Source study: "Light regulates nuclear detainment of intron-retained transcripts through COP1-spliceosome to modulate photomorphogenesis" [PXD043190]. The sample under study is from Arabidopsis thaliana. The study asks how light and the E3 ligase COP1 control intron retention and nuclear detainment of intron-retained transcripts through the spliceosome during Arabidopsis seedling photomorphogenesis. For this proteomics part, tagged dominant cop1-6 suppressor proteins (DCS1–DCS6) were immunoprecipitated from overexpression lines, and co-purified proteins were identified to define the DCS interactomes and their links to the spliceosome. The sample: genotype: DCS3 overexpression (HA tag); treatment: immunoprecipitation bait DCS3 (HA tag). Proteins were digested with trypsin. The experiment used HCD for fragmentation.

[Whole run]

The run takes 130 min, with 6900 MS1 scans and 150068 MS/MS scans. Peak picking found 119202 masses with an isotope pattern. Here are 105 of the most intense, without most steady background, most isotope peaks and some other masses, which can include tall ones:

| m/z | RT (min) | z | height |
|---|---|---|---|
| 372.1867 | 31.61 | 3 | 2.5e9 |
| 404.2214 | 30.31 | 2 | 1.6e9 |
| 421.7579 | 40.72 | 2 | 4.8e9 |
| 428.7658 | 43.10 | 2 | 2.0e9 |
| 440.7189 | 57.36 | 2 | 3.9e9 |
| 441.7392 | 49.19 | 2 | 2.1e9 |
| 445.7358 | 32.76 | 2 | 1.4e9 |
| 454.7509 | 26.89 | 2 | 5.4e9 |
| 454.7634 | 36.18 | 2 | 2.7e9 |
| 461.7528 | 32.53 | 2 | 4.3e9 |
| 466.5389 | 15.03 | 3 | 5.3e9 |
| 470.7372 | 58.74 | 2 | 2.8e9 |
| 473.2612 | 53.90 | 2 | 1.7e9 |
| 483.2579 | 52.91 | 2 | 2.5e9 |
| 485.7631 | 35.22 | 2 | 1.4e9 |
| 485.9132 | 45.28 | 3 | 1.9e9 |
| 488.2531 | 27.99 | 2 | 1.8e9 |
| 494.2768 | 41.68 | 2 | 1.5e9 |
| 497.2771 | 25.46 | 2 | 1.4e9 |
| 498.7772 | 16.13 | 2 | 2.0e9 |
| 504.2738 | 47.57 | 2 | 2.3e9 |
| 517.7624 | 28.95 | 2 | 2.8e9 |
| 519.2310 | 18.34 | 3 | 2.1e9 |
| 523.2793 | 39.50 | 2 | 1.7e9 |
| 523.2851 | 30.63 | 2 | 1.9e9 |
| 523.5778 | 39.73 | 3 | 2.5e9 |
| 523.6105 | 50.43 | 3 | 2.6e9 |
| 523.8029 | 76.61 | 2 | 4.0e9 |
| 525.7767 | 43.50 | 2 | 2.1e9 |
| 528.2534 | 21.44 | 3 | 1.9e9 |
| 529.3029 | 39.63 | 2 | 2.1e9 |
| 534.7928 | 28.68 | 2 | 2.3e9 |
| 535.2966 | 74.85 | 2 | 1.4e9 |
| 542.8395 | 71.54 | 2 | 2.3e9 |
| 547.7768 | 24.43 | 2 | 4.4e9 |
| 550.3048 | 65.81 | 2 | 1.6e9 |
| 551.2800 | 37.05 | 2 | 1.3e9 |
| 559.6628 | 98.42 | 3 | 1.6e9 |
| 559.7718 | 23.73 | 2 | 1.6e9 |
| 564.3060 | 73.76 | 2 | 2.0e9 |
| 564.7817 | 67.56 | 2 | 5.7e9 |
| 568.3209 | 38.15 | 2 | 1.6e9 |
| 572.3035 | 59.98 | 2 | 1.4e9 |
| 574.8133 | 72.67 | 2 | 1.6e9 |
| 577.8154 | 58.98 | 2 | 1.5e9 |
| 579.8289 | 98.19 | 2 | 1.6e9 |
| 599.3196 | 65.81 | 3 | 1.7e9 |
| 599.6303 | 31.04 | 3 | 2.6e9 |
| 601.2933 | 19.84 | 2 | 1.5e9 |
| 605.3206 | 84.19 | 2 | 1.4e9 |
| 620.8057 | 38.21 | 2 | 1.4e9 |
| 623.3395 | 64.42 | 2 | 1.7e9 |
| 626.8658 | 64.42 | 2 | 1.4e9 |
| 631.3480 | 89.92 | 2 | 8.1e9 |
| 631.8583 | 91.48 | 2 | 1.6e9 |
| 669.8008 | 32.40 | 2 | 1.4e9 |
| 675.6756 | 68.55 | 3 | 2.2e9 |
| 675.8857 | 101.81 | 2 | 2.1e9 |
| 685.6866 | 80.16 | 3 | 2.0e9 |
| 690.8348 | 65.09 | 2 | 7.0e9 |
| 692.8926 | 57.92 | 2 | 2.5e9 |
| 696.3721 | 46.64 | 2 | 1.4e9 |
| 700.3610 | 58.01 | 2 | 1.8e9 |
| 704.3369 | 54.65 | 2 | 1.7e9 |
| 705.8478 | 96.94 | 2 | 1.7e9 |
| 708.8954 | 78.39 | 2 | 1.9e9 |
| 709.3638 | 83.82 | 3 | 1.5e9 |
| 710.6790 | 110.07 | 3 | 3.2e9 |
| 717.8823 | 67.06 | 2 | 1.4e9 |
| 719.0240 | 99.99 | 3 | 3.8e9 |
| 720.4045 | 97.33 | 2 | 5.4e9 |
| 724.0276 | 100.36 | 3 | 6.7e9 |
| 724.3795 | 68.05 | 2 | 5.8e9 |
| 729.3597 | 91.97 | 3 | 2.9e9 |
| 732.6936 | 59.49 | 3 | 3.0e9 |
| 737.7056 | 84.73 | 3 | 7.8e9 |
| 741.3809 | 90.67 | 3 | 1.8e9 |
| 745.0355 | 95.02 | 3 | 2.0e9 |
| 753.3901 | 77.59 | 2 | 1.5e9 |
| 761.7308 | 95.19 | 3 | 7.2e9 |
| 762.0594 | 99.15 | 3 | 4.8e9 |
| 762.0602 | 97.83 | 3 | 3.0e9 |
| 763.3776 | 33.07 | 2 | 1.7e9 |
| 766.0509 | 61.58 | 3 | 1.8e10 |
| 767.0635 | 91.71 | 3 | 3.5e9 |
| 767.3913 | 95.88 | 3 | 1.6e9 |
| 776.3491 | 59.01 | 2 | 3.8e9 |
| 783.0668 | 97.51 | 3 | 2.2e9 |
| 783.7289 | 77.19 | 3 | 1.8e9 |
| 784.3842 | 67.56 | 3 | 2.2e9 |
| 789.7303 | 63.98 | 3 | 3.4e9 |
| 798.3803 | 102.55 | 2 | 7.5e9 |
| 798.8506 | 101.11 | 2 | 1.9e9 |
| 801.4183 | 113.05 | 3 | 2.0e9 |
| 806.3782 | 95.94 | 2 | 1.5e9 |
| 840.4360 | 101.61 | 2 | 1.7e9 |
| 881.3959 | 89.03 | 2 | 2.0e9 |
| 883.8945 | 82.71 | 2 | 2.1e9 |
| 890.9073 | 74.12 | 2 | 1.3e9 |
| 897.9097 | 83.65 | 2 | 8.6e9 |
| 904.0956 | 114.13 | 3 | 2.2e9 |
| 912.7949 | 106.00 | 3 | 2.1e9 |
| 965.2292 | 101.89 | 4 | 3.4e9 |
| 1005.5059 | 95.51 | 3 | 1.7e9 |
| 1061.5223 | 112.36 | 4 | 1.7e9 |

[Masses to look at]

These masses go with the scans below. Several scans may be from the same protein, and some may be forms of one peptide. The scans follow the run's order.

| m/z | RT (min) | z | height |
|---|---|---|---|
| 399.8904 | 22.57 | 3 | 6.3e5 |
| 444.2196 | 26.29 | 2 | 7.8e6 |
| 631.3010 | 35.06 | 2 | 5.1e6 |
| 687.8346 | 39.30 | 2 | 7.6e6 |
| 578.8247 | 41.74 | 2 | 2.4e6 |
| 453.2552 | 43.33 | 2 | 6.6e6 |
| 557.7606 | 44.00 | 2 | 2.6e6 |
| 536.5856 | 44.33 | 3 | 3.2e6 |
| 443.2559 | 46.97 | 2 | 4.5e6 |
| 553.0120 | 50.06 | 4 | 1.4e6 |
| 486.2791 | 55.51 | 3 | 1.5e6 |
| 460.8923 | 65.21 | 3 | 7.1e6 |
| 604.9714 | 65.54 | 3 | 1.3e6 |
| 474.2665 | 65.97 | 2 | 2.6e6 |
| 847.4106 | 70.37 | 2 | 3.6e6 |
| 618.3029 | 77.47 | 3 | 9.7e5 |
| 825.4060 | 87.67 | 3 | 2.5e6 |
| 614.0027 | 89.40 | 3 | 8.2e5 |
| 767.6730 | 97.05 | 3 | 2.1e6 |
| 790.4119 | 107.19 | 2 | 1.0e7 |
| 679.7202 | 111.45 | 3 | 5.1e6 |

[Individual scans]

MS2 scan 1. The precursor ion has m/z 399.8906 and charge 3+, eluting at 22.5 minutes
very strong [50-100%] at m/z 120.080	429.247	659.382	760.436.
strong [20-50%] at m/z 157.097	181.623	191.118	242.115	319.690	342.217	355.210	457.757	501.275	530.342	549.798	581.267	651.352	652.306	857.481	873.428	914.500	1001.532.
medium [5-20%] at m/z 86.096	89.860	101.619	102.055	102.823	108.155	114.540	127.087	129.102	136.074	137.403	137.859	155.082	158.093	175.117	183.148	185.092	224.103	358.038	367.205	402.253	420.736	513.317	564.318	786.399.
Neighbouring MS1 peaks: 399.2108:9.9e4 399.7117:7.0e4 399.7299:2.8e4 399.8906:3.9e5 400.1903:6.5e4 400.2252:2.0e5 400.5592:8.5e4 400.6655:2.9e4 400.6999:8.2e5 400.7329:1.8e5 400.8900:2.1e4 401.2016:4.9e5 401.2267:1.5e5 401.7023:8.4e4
Assigned peaks: 86.096 immonium L/I, 102.055 immonium E, 127.087 GP-CO internal, 129.102 y1-H2O, 155.082 GP internal, 157.097 PS-CO internal, 185.092 PS internal, 224.103 PSG-H2O internal, 242.115 PSG internal, 420.736 y7-NH3^2, 429.247 y7^2, 457.757 y8^2, 501.275 y9^2, 513.317 y4-NH3, 530.342 y4, 549.798 y10^2, 659.382 y5, 760.436 y6, 857.481 y7, 914.500 y8, 1001.532 y9
Putative IDs:
- VPSGPTENLRK - 0.99
Source protein: Auxilin-related protein 2 (At4g12770, Q0WQ57)

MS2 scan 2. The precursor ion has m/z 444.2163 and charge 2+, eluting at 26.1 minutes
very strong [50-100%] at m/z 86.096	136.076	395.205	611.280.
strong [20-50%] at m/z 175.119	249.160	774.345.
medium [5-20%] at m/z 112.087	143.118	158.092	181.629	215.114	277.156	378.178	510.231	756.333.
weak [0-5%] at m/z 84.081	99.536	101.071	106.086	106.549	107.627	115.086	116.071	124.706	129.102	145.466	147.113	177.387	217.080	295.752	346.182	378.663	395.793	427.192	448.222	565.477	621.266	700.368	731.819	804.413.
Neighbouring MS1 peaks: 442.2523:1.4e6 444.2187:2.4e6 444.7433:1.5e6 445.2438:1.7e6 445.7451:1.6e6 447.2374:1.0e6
Assigned peaks: 86.096 immonium L/I, 112.087 immonium R-NH3, 136.076 immonium Y, 158.092 y1-NH3, 175.119 y1, 215.114 y2-NH3, 217.080 TD internal, 249.160 a2, 277.156 b2, 378.178 y3-NH3, 395.205 y3, 510.231 y4, 611.280 y5, 756.333 y6-H2O, 774.345 y6
Putative IDs:
- IYTDYGR - 0.99
Source protein: DNA-directed RNA polymerase II subunit 2 (NRPB2, P38420)

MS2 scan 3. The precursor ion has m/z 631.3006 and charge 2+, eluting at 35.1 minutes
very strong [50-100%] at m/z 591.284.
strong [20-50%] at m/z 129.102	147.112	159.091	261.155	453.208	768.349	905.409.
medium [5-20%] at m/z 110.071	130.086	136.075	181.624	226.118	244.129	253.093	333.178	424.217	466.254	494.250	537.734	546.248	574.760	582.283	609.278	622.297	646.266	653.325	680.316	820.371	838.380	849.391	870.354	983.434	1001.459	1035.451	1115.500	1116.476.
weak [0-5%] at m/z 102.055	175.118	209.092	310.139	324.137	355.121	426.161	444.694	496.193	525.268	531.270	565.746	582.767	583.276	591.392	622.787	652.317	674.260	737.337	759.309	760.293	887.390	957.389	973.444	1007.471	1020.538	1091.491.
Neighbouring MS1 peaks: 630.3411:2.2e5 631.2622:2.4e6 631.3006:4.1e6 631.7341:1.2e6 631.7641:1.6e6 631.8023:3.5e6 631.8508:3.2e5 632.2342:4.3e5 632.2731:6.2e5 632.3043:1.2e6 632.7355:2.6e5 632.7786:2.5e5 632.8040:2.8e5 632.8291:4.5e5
Assigned peaks: 110.071 immonium H, 129.102 y1-H2O, 130.086 y1-NH3, 136.075 immonium Y, 147.112 y1, 159.091 immonium W, 244.129 y2-NH3, 253.093 HD internal, 261.155 y2, 424.217 y3, 444.694 y8-NH3^2, 453.208 y8^2, 466.254 a4, 494.250 b4, 496.193 GWHD internal, 525.268 y4, 537.734 y9-NH3^2, 546.248 y9^2, 565.746 y10-H2O^2, 574.760 y10^2, 582.283 y5, 609.278 b5, 622.297 prec-H2O^2, 622.787 prec-NH3^2, 652.317 a6, 653.325 y6, 680.316 b6, 737.337 b7, 768.349 y7, 820.371 b8-H2O, 838.380 b8, 887.390 y8-H2O, 905.409 y8, 983.434 b9-H2O, 1001.459 b9, 1091.491 y9, 1115.500 b10
Putative IDs:
- LGWHDAGTYNK - 0.99
Source protein: L-ascorbate peroxidase T, chloroplastic (APXT, Q42593) (or a close relative)

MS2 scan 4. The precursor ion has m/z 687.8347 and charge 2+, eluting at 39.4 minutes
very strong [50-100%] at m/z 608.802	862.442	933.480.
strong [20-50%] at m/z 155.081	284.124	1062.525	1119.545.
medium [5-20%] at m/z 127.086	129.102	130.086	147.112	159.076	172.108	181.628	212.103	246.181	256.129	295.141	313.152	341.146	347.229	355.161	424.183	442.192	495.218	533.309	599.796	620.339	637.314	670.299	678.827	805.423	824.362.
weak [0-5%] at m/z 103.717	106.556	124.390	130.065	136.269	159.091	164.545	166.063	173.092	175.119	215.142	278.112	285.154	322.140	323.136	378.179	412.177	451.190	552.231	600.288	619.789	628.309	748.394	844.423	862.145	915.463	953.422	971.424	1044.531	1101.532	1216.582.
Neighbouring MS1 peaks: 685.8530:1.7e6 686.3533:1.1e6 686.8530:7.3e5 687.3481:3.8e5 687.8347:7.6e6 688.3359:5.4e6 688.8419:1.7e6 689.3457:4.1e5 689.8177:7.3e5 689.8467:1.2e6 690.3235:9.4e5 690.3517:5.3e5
Assigned peaks: 127.086 GP-CO internal, 129.102 y1-H2O, 130.086 y1-NH3, 147.112 y1, 155.081 GP internal, 159.076 b2, 159.091 immonium W, 212.103 GPG internal, 246.181 y2, 256.129 b3, 284.124 PGE internal, 285.154 a4, 295.141 b4-H2O, 313.152 b4, 341.146 GPGE internal, 347.229 y3, 355.161 PGEA internal, 424.183 b5-H2O, 442.192 b5, 495.218 b6-H2O, 533.309 y4, 599.796 y12-H2O^2, 600.288 y12-NH3^2, 608.802 y12^2, 620.339 y5, 628.309 y13-H2O^2, 637.314 y13^2, 678.827 prec-H2O^2, 748.394 y6, 805.423 y7, 824.362 b10-H2O, 844.423 y8-H2O, 862.442 y8, 915.463 y9-H2O, 933.480 y9, 1062.525 y10, 1101.532 y11-H2O, 1119.545 y11, 1216.582 y12
Putative IDs:
- TGPGEAGGQSWTVK - 0.99
Source protein: L-ascorbate peroxidase T, chloroplastic (APXT, Q42593)

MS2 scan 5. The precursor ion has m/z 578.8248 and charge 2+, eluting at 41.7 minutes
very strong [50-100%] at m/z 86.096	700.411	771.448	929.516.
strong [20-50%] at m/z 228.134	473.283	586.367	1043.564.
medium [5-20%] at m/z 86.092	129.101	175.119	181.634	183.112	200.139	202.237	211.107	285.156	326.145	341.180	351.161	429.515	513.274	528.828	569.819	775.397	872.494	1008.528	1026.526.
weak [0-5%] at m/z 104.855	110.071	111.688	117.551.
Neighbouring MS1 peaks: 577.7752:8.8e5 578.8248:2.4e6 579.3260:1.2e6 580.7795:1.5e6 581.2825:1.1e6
Assigned peaks: 86.096 immonium L/I, 175.119 y1, 200.139 a2, 211.107 b2-NH3, 228.134 b2, 285.156 b3, 473.283 y4, 513.274 y10-H2O^2, 569.819 prec-H2O^2, 586.367 y5, 700.411 y6, 771.448 y7, 872.494 y8, 929.516 y9, 1026.526 y10-NH3, 1043.564 y10
Putative IDs:
- INGTANINAIR - 0.99
Source protein: Uncharacterized protein AT5g10730 (At5g10730, Q9FT59)

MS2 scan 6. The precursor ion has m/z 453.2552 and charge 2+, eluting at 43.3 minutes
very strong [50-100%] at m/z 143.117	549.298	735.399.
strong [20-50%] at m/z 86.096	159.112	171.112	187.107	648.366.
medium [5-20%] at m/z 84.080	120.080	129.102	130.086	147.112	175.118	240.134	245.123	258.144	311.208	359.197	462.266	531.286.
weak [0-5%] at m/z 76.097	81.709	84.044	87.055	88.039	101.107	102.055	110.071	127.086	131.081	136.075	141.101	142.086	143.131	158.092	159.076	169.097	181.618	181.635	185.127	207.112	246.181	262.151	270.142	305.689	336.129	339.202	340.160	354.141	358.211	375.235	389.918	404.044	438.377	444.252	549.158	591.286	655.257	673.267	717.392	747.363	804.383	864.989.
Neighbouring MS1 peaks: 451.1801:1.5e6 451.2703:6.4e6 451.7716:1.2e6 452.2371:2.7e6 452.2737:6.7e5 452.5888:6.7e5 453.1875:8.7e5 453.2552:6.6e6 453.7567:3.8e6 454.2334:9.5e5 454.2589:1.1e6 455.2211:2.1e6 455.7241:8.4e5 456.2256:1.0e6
Assigned peaks: 86.096 immonium L/I, 143.117 a2, 158.092 y1-NH3, 159.112 SV-CO internal, 169.097 SV-H2O internal, 171.112 b2, 175.118 y1, 187.107 SV internal, 240.134 b3-H2O, 245.123 y2-NH3, 258.144 b3, 262.151 y2, 339.202 b4-H2O, 358.211 y3-NH3, 359.197 y7-H2O^2, 375.235 y3, 462.266 y4, 549.298 y5, 648.366 y6, 717.392 y7-H2O, 735.399 y7
Putative IDs:
- GLSVSSLSR - 0.99
Source protein: Uncharacterized protein AT5g10730 (At5g10730, Q9FT59)

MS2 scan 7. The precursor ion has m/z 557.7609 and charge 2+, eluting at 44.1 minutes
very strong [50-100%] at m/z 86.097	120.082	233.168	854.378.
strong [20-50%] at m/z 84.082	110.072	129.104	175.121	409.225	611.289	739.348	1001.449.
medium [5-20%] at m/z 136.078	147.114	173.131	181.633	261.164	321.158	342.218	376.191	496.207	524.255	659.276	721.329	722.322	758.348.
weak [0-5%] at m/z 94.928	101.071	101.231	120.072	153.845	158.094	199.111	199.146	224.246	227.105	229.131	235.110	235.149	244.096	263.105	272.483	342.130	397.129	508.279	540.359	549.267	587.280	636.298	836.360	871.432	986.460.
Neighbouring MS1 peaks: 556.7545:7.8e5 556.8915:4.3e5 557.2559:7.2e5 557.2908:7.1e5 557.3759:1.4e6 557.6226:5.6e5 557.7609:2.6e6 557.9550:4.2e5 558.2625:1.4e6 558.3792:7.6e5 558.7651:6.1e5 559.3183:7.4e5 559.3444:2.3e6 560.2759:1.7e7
Assigned peaks: 86.097 immonium L/I, 101.071 immonium Q, 120.082 immonium F, 136.078 immonium Y, 158.094 y1-NH3, 175.121 y1, 233.168 a2, 235.110 AY internal, 244.096 DQ internal, 261.164 b2, 263.105 FD internal, 321.158 y2-NH3, 376.191 b3, 409.225 y3, 524.255 y4, 611.289 y5, 722.322 y6-NH3, 739.348 y6, 836.360 y7-H2O, 854.378 y7, 1001.449 y8
Putative IDs:
- LFDQSDAYR - 0.99
Source protein: DNA-directed RNA polymerase II subunit 2 (NRPB2, P38420)

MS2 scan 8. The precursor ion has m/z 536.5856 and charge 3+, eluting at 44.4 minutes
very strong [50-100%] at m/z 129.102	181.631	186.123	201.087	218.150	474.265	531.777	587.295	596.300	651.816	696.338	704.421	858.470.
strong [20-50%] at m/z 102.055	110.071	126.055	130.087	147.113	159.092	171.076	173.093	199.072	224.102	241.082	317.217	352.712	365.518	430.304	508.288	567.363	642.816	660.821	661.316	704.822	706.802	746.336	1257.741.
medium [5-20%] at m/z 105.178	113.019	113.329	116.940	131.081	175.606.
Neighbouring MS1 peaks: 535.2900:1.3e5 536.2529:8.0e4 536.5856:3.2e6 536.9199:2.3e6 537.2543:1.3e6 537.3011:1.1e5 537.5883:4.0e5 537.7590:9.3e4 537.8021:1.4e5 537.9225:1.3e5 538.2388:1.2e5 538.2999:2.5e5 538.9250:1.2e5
Assigned peaks: 102.055 a1, 110.071 immonium H, 129.102 y1-H2O, 130.087 y1-NH3, 147.113 y1, 159.092 immonium W, 173.093 AE-CO internal, 199.072 b2-H2O, 201.087 AE internal, 218.150 y2, 317.217 y3, 352.712 y6^2, 430.304 y4, 474.265 y8^2, 531.777 y9^2, 567.363 y5, 587.295 y10-H2O^2, 596.300 y10^2, 651.816 y11-H2O^2, 660.821 y11^2, 661.316 y11^2 M+1, 696.338 y12^2, 704.421 y6
Putative IDs:
- ESAEEDGWHHLVAK - 0.99
Source protein: DNA-directed RNA polymerase II subunit 2 (NRPB2, P38420)

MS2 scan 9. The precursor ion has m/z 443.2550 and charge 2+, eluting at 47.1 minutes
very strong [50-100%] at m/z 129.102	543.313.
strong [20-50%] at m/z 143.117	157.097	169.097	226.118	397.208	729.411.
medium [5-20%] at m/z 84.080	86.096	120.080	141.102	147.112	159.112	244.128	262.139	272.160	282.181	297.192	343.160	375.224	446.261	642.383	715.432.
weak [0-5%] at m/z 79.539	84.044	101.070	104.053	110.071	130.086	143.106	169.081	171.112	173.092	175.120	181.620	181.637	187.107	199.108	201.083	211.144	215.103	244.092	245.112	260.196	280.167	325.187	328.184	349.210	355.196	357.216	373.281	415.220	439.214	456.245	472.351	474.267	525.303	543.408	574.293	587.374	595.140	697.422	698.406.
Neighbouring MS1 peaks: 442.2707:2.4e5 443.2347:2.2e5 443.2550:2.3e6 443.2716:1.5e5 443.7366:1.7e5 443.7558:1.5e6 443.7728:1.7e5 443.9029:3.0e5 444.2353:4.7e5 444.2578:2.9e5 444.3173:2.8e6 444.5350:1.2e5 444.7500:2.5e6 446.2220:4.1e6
Assigned peaks: 84.080 immonium K-NH3, 86.096 immonium L/I, 129.102 a2, 130.086 y1-NH3, 141.102 PA-CO internal, 147.112 y1, 157.097 b2, 159.112 VS-CO internal, 169.097 PA internal, 187.107 VS internal, 226.118 b3-H2O, 244.128 b3, 245.112 y2-NH3, 262.139 y2, 272.160 y5^2, 282.181 PAL internal, 325.187 b4-H2O, 355.196 SVPA internal, 357.216 y3-H2O, 375.224 y3, 397.208 PALD internal, 446.261 y4, 525.303 y5-H2O, 543.313 y5, 642.383 y6, 729.411 y7
Putative IDs:
- GVSVPALDK - 0.99
Source protein: V-type proton ATPase catalytic subunit A (VHA-A, O23654)

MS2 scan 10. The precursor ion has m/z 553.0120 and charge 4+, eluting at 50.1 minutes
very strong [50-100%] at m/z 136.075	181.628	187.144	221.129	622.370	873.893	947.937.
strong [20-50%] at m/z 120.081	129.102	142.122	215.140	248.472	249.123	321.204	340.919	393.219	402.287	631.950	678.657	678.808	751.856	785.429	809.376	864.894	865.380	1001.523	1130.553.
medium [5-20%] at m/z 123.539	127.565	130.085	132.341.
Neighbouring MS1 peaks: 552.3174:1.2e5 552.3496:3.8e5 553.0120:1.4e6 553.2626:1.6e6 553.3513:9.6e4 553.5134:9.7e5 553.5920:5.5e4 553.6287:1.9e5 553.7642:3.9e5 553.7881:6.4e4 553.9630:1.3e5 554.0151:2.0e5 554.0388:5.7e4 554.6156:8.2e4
Assigned peaks: 120.081 immonium F, 129.102 y1-H2O, 130.085 y1-NH3, 136.075 immonium Y, 187.144 a2, 215.140 b2, 221.129 TF-CO internal, 249.123 TF internal, 393.219 y6^2, 402.287 y3, 622.370 y5, 631.950 y15^3, 751.856 y12^2, 785.429 y6, 809.376 y13^2, 864.894 y14-H2O^2, 865.380 y14-NH3^2, 873.893 y14^2, 1001.523 y8, 1130.553 y9
Putative IDs:
- LTTFEDDEKESEYGYVRK - 0.99
Source protein: V-type proton ATPase catalytic subunit A (VHA-A, O23654)

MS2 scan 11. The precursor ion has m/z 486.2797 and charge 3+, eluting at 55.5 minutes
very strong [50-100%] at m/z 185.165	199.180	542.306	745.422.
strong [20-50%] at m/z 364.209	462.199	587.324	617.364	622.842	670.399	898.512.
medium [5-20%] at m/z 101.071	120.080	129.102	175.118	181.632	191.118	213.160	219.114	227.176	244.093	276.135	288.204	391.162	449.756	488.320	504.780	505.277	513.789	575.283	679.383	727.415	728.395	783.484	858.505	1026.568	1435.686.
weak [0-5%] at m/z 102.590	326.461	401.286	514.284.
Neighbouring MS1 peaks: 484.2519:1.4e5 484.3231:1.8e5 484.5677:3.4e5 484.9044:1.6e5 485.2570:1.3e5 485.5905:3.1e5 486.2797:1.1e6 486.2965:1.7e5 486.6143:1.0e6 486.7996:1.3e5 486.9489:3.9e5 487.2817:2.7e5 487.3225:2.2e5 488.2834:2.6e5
Assigned peaks: 101.071 immonium Q, 120.080 immonium F, 175.118 y1, 185.165 a2, 191.118 AF-CO internal, 213.160 b2, 219.114 AF internal, 244.093 QD internal, 276.135 FQ internal, 391.162 FQD internal, 449.756 y8^2, 462.199 AFQD internal, 504.780 y9-H2O^2, 505.277 y9-NH3^2, 513.789 y9^2, 542.306 y5, 587.324 y10^2, 622.842 y11^2, 670.399 y6, 679.383 y12^2, 783.484 y7, 898.512 y8, 1026.568 y9
Putative IDs:
- VIAFQDIKPAAQR - 0.99
Source protein: Bifunctional adenosine 5'-phosphosulfate phosphorylase/adenylylsulfatase HINT4 (HINT4, Q84VV6)

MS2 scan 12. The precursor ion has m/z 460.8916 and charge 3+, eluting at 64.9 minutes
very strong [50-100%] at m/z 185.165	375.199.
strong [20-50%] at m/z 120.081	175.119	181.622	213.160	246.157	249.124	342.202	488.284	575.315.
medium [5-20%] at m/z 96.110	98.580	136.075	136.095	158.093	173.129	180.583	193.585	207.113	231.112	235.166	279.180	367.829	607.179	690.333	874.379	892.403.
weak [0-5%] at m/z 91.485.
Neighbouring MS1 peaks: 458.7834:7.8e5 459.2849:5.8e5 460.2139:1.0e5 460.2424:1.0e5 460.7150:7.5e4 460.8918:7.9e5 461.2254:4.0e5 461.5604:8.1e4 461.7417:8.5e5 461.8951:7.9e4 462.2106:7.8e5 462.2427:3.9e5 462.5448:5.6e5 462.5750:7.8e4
Assigned peaks: no assignments
Putative IDs: not identified

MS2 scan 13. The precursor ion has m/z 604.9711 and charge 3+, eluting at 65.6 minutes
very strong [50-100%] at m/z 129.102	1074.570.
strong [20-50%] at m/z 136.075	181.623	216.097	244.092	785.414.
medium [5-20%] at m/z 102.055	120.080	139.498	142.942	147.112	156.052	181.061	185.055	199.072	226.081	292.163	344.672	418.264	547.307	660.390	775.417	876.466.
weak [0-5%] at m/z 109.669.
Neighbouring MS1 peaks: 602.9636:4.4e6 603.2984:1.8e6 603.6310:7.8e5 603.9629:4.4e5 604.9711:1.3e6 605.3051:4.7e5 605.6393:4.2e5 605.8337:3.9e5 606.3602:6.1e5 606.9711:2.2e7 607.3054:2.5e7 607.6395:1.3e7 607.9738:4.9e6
Assigned peaks: 102.055 immonium E, 120.080 immonium F, 129.102 y1-H2O, 136.075 immonium Y, 147.112 y1, 216.097 a2, 226.081 b2-H2O, 244.092 b2, 292.163 YK internal, 418.264 y4, 547.307 y5, 660.390 y6, 775.417 y7, 785.414 y14^2, 876.466 y8, 1074.570 y10
Putative IDs:
- NEFGYKPTTDLETGLK - 0.99
Source protein: UDP-glucuronate 4-epimerase 1 (GAE1, Q9M0B6)

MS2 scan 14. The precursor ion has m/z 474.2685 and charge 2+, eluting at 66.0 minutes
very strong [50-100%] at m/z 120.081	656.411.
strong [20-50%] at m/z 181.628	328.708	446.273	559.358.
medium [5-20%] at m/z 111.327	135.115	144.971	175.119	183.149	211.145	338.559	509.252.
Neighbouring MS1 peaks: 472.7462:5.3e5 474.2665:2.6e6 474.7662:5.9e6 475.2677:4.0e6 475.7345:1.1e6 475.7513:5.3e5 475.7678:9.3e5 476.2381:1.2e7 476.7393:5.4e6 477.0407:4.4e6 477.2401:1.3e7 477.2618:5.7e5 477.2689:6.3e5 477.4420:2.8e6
Assigned peaks: 120.081 immonium F, 175.119 y1, 183.149 PI-CO internal, 211.145 PI internal, 328.708 y6^2, 446.273 y4, 559.358 y5, 656.411 y6
Putative IDs:
- SGFPITGLR - 0.99
Source protein: Nuclear pore complex protein NUP160 (NUP160, Q9C811)

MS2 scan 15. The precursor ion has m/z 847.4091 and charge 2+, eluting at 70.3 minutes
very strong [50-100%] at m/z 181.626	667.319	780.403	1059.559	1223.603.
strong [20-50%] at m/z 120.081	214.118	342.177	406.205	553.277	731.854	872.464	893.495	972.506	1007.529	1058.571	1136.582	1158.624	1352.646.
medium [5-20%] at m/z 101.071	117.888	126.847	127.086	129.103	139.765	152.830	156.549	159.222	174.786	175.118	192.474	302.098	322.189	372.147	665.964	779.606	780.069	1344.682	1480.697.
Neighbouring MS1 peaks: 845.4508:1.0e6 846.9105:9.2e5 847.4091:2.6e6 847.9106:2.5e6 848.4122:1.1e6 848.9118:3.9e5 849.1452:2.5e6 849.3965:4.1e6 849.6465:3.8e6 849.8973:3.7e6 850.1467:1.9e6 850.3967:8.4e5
Assigned peaks: 101.071 immonium Q, 120.081 immonium F, 175.118 y1, 214.118 b2, 342.177 b3, 406.205 y4, 553.277 y5, 667.319 y6, 731.854 y13-H2O^2, 780.403 y7, 893.495 y8, 1007.529 y9, 1136.582 y10, 1223.603 y11, 1352.646 y12, 1480.697 y13
Putative IDs:
- VNQESENLLNFGSSR - 0.99
Source protein: DUF7794 domain-containing protein (C24_LOCUS13725, A0A5S9XF67)

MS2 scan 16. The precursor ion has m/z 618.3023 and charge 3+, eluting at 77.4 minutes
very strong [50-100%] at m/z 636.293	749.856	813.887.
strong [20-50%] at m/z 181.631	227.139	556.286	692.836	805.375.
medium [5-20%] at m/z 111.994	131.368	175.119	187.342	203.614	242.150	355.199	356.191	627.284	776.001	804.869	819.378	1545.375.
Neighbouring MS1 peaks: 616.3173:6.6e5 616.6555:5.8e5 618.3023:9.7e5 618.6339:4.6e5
Assigned peaks: 175.119 y1, 227.139 b2, 242.150 LQ internal, 355.199 b3, 356.191 LQN internal, 556.286 y4, 627.284 y11-H2O^2, 636.293 y11^2, 692.836 y12^2, 749.856 y13^2, 804.869 y14-H2O^2, 805.375 y14-NH3^2, 813.887 y14^2
Putative IDs:
- [Acetyl]-ALQNIGASNRDDAFYR - 0.90
Source protein: Probable eukaryotic translation initiation factor 5-1 (At1g36730, Q9C8F1)

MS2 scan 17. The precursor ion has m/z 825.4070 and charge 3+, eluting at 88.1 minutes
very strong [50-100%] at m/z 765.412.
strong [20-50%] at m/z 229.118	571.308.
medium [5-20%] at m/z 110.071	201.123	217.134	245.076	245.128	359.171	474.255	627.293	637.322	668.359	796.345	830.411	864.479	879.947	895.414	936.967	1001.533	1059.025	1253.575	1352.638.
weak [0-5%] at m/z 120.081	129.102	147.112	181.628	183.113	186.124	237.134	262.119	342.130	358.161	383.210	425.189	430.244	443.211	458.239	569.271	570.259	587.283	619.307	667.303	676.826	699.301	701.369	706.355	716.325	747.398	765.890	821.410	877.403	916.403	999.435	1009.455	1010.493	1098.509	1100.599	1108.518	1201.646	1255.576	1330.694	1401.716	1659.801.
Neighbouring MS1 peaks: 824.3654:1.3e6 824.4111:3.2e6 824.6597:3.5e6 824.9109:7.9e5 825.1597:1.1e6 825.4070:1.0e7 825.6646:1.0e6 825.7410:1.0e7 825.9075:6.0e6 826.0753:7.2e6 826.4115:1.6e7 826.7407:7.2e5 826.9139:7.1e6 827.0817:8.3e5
Assigned peaks: 110.071 immonium H, 120.081 immonium F, 129.102 y1-H2O, 147.112 y1, 201.123 a2, 217.134 PF-CO internal, 229.118 b2, 237.134 VH internal, 245.076 DE internal, 245.128 PF internal, 262.119 FN internal, 342.130 DEP internal, 358.161 b3, 359.171 PFN internal, 383.210 y7^2, 458.239 PFNV internal, 474.255 y4, 571.308 y5, 587.283 PFNVE internal, 619.307 PPPPTE internal, 668.359 y6, 699.301 b6-NH3, 701.369 y13^2, 706.355 y19^3, 716.325 b6, 747.398 y7-H2O, 765.412 y7, 765.890 y14^2, 821.410 y15-H2O^2, 830.411 y15^2, 864.479 y8, 879.947 y16^2, 895.414 b16-NH3^2, 936.967 y17^2, 1001.533 y9, 1010.493 y18^2, 1059.025 y19^2, 1100.599 y10, 1201.646 y11, 1330.694 y12, 1401.716 y13, 1659.801 y15
Putative IDs:
- IDEPFNVEEAETVHVPPPPTEK - 0.99
Source protein: Uncharacterized protein AT5g10730 (At5g10730, Q9FT59)

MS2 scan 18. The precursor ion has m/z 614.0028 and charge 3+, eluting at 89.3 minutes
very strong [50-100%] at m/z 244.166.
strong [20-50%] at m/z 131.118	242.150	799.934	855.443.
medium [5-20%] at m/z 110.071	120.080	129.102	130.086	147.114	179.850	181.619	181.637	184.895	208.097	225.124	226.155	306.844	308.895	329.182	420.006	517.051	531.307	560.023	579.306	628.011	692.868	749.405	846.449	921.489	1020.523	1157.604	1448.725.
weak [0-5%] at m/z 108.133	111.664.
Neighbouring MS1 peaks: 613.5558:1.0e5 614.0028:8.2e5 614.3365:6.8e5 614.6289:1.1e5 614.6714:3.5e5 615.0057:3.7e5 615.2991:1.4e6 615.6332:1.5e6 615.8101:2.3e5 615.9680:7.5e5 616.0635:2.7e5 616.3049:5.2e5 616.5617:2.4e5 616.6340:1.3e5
Assigned peaks: 110.071 immonium H, 120.080 immonium F, 129.102 y1-H2O, 130.086 y1-NH3, 147.114 y1, 225.124 b2-NH3, 226.155 y2-H2O, 242.150 b2, 244.166 y2, 329.182 TLN internal, 531.307 y5, 579.306 y10^2, 692.868 y12^2, 749.405 y13^2, 799.934 y14^2, 855.443 y15-NH3^2, 1020.523 y9, 1157.604 y10
Putative IDs:
- LQTLNLHDNLFTSVPK - 0.99
Source protein: Receptor-like kinase TMK3 (TMK3, Q9SIT1)

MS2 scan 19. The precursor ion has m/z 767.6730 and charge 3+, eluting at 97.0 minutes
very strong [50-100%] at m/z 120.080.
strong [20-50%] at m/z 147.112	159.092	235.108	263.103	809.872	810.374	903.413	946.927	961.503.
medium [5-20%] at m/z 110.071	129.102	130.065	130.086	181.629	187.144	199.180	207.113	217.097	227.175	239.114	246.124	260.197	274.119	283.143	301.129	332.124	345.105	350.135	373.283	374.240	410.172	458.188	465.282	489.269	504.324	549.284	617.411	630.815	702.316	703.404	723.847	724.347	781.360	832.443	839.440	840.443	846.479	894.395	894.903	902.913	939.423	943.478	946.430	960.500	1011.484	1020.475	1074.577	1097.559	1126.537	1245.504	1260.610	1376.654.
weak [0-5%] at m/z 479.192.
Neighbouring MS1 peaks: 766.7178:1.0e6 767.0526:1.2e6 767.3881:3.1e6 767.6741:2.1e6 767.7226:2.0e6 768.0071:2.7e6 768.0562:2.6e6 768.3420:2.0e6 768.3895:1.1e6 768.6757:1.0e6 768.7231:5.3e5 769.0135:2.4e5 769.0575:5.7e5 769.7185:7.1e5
Assigned peaks: 110.071 immonium H, 120.080 immonium F, 129.102 y1-H2O, 130.086 y1-NH3, 147.112 y1, 159.092 immonium W, 235.108 a2, 246.124 SW-CO internal, 260.197 y2, 263.103 b2, 274.119 SW internal, 301.129 YH internal, 332.124 DFS-H2O internal, 350.135 DFS internal, 374.240 y3, 410.172 b3, 479.192 b4-H2O, 489.269 y4, 549.284 y9^2, 630.815 y10^2, 703.404 y6, 723.847 y12^2, 781.360 y13^2, 809.872 y14^2, 810.374 y14^2 M+1, 832.443 y7, 894.395 y15-NH3^2, 894.903 y15-NH3^2 M+1, 902.913 y15^2, 903.413 y15^2 M+1, 943.478 y8-NH3, 946.430 y16^2, 946.927 y16^2 M+1, 960.500 y8, 1097.559 y9
Putative IDs:
- FDFSWGDADYHQETLDNLK - 0.99
Source protein: Pyruvate kinase (At3g52990, Q94KE3)

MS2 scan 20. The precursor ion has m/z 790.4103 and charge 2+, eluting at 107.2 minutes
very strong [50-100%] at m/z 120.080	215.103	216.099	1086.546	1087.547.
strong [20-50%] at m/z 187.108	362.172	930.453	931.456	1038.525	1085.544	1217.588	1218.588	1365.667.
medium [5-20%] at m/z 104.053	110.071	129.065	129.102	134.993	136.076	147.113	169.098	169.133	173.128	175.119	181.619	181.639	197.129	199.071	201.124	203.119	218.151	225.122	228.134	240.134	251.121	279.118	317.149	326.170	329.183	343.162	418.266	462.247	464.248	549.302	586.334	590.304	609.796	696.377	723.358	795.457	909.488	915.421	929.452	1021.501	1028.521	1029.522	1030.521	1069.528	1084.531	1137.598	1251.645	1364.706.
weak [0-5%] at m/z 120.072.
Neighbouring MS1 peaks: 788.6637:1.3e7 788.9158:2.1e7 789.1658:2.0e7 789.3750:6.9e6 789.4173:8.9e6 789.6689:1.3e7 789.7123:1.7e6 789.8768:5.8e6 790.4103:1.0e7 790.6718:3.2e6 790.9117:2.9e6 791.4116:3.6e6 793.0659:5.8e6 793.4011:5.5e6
Assigned peaks: 104.053 immonium M, 120.080 immonium F, 129.102 y1-H2O, 147.113 y1, 199.071 b2-NH3, 201.124 y2-NH3, 216.099 b2, 218.151 y2, 329.183 b3, 343.162 NVE internal, 418.266 y4, 549.302 y5, 696.377 y6, 909.488 y8, 1021.501 y9-NH3, 1038.525 y9, 1137.598 y10, 1251.645 y11
Putative IDs:
- TNLNVENVFMSIAK - 0.99
Source protein: Ras-related protein RABE1d (RABE1D, Q9LZD4)

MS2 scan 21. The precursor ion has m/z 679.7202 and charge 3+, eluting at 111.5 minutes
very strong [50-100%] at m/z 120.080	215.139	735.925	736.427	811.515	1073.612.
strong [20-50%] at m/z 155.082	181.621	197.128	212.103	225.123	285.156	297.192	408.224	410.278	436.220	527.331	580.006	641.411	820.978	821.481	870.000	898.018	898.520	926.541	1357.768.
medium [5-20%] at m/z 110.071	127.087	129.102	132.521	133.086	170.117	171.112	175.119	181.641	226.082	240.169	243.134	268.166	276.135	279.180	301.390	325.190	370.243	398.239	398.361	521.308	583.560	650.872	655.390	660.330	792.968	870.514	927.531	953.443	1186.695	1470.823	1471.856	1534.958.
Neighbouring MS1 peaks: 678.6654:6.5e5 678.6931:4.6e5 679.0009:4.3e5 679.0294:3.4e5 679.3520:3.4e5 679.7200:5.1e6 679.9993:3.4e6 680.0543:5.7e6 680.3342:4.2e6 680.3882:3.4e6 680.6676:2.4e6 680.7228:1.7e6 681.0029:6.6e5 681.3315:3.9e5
Assigned peaks: 120.080 immonium F, 127.087 GP-CO internal, 129.102 y1-H2O, 155.082 GP internal, 171.112 LG internal, 212.103 GPG internal, 215.139 a2, 225.123 b2-H2O, 243.134 b2, 268.166 LGP internal, 285.156 LGN internal, 398.239 ILGN internal, 436.220 b5-H2O, 580.006 y16^3, 641.411 y5, 650.872 y11^2, 735.925 y13^2, 736.427 y13^2 M+1, 811.515 y7, 820.978 y15^2, 821.481 y15^2 M+1, 898.018 y17^2, 898.520 y17^2 M+1, 926.541 y8, 1073.612 y9, 1186.695 y10, 1357.768 y12
Putative IDs:
- ELGPGILGNIFDGIQRPLK - 0.99
Source protein: V-type proton ATPase catalytic subunit A (VHA-A, O23654)

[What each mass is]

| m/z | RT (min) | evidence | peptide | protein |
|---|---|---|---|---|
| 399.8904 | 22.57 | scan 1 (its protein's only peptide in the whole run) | VPSGPTENLRK | At4g12770 (rests on one peptide) |
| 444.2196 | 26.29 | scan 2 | IYTDYGR | NRPB2 |
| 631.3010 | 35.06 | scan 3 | LGWHDAGTYNK | APXT (or a close relative) |
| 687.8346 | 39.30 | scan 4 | TGPGEAGGQSWTVK | APXT |
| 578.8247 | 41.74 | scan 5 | INGTANINAIR | Uncharacterized protein AT5g10730 (Q9FT59) |
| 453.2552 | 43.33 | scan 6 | GLSVSSLSR | Uncharacterized protein AT5g10730 (Q9FT59) |
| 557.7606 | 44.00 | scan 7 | LFDQSDAYR | NRPB2 |
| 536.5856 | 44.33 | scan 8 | ESAEEDGWHHLVAK | NRPB2 |
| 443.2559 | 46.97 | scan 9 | GVSVPALDK | VHA-A |
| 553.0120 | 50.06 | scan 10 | LTTFEDDEKESEYGYVRK | VHA-A |
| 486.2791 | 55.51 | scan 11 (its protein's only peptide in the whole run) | VIAFQDIKPAAQR | HINT4 (rests on one peptide) |
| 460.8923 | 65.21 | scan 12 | unassigned | - |
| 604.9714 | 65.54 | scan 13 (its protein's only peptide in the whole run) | NEFGYKPTTDLETGLK | GAE1 (rests on one peptide) |
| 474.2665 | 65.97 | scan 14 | SGFPITGLR | NUP160 |
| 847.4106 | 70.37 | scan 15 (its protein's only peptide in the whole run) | VNQESENLLNFGSSR | DUF7794 domain-containing protein (A0A5S9XF67) (rests on one peptide) |
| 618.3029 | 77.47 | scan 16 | [Acetyl]-ALQNIGASNRDDAFYR | At1g36730 |
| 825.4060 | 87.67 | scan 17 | IDEPFNVEEAETVHVPPPPTEK | Uncharacterized protein AT5g10730 (Q9FT59) |
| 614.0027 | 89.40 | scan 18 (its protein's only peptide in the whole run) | LQTLNLHDNLFTSVPK | TMK3 (rests on one peptide) |
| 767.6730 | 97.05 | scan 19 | FDFSWGDADYHQETLDNLK | Pyruvate kinase (Q94KE3) |
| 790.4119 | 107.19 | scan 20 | TNLNVENVFMSIAK | RABE1D |
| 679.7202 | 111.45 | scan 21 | ELGPGILGNIFDGIQRPLK | VHA-A |

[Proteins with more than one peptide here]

- Scans 2, 7 and 8: 3 peptides of DNA-directed RNA polymerase II subunit 2 (NRPB2, P38420). These scans cover residues 617-623, 650-663 and 1112-1120 of its 1188 residues.
- Scans 3 and 4: 2 peptides of L-ascorbate peroxidase T, chloroplastic (APXT, Q42593). These scans cover residues 109-119 and 263-276 of its 426 residues. 1 of the peptides could also come from a close relative.
- Scans 5, 6 and 17: 3 peptides of Uncharacterized protein AT5g10730 (At5g10730, Q9FT59). These scans cover residues 54-75, 97-105 and 155-165 of its 301 residues.
- Scans 9, 10 and 21: 3 peptides of V-type proton ATPase catalytic subunit A (VHA-A, O23654). These scans cover residues 9-26, 92-110 and 124-132 of its 623 residues.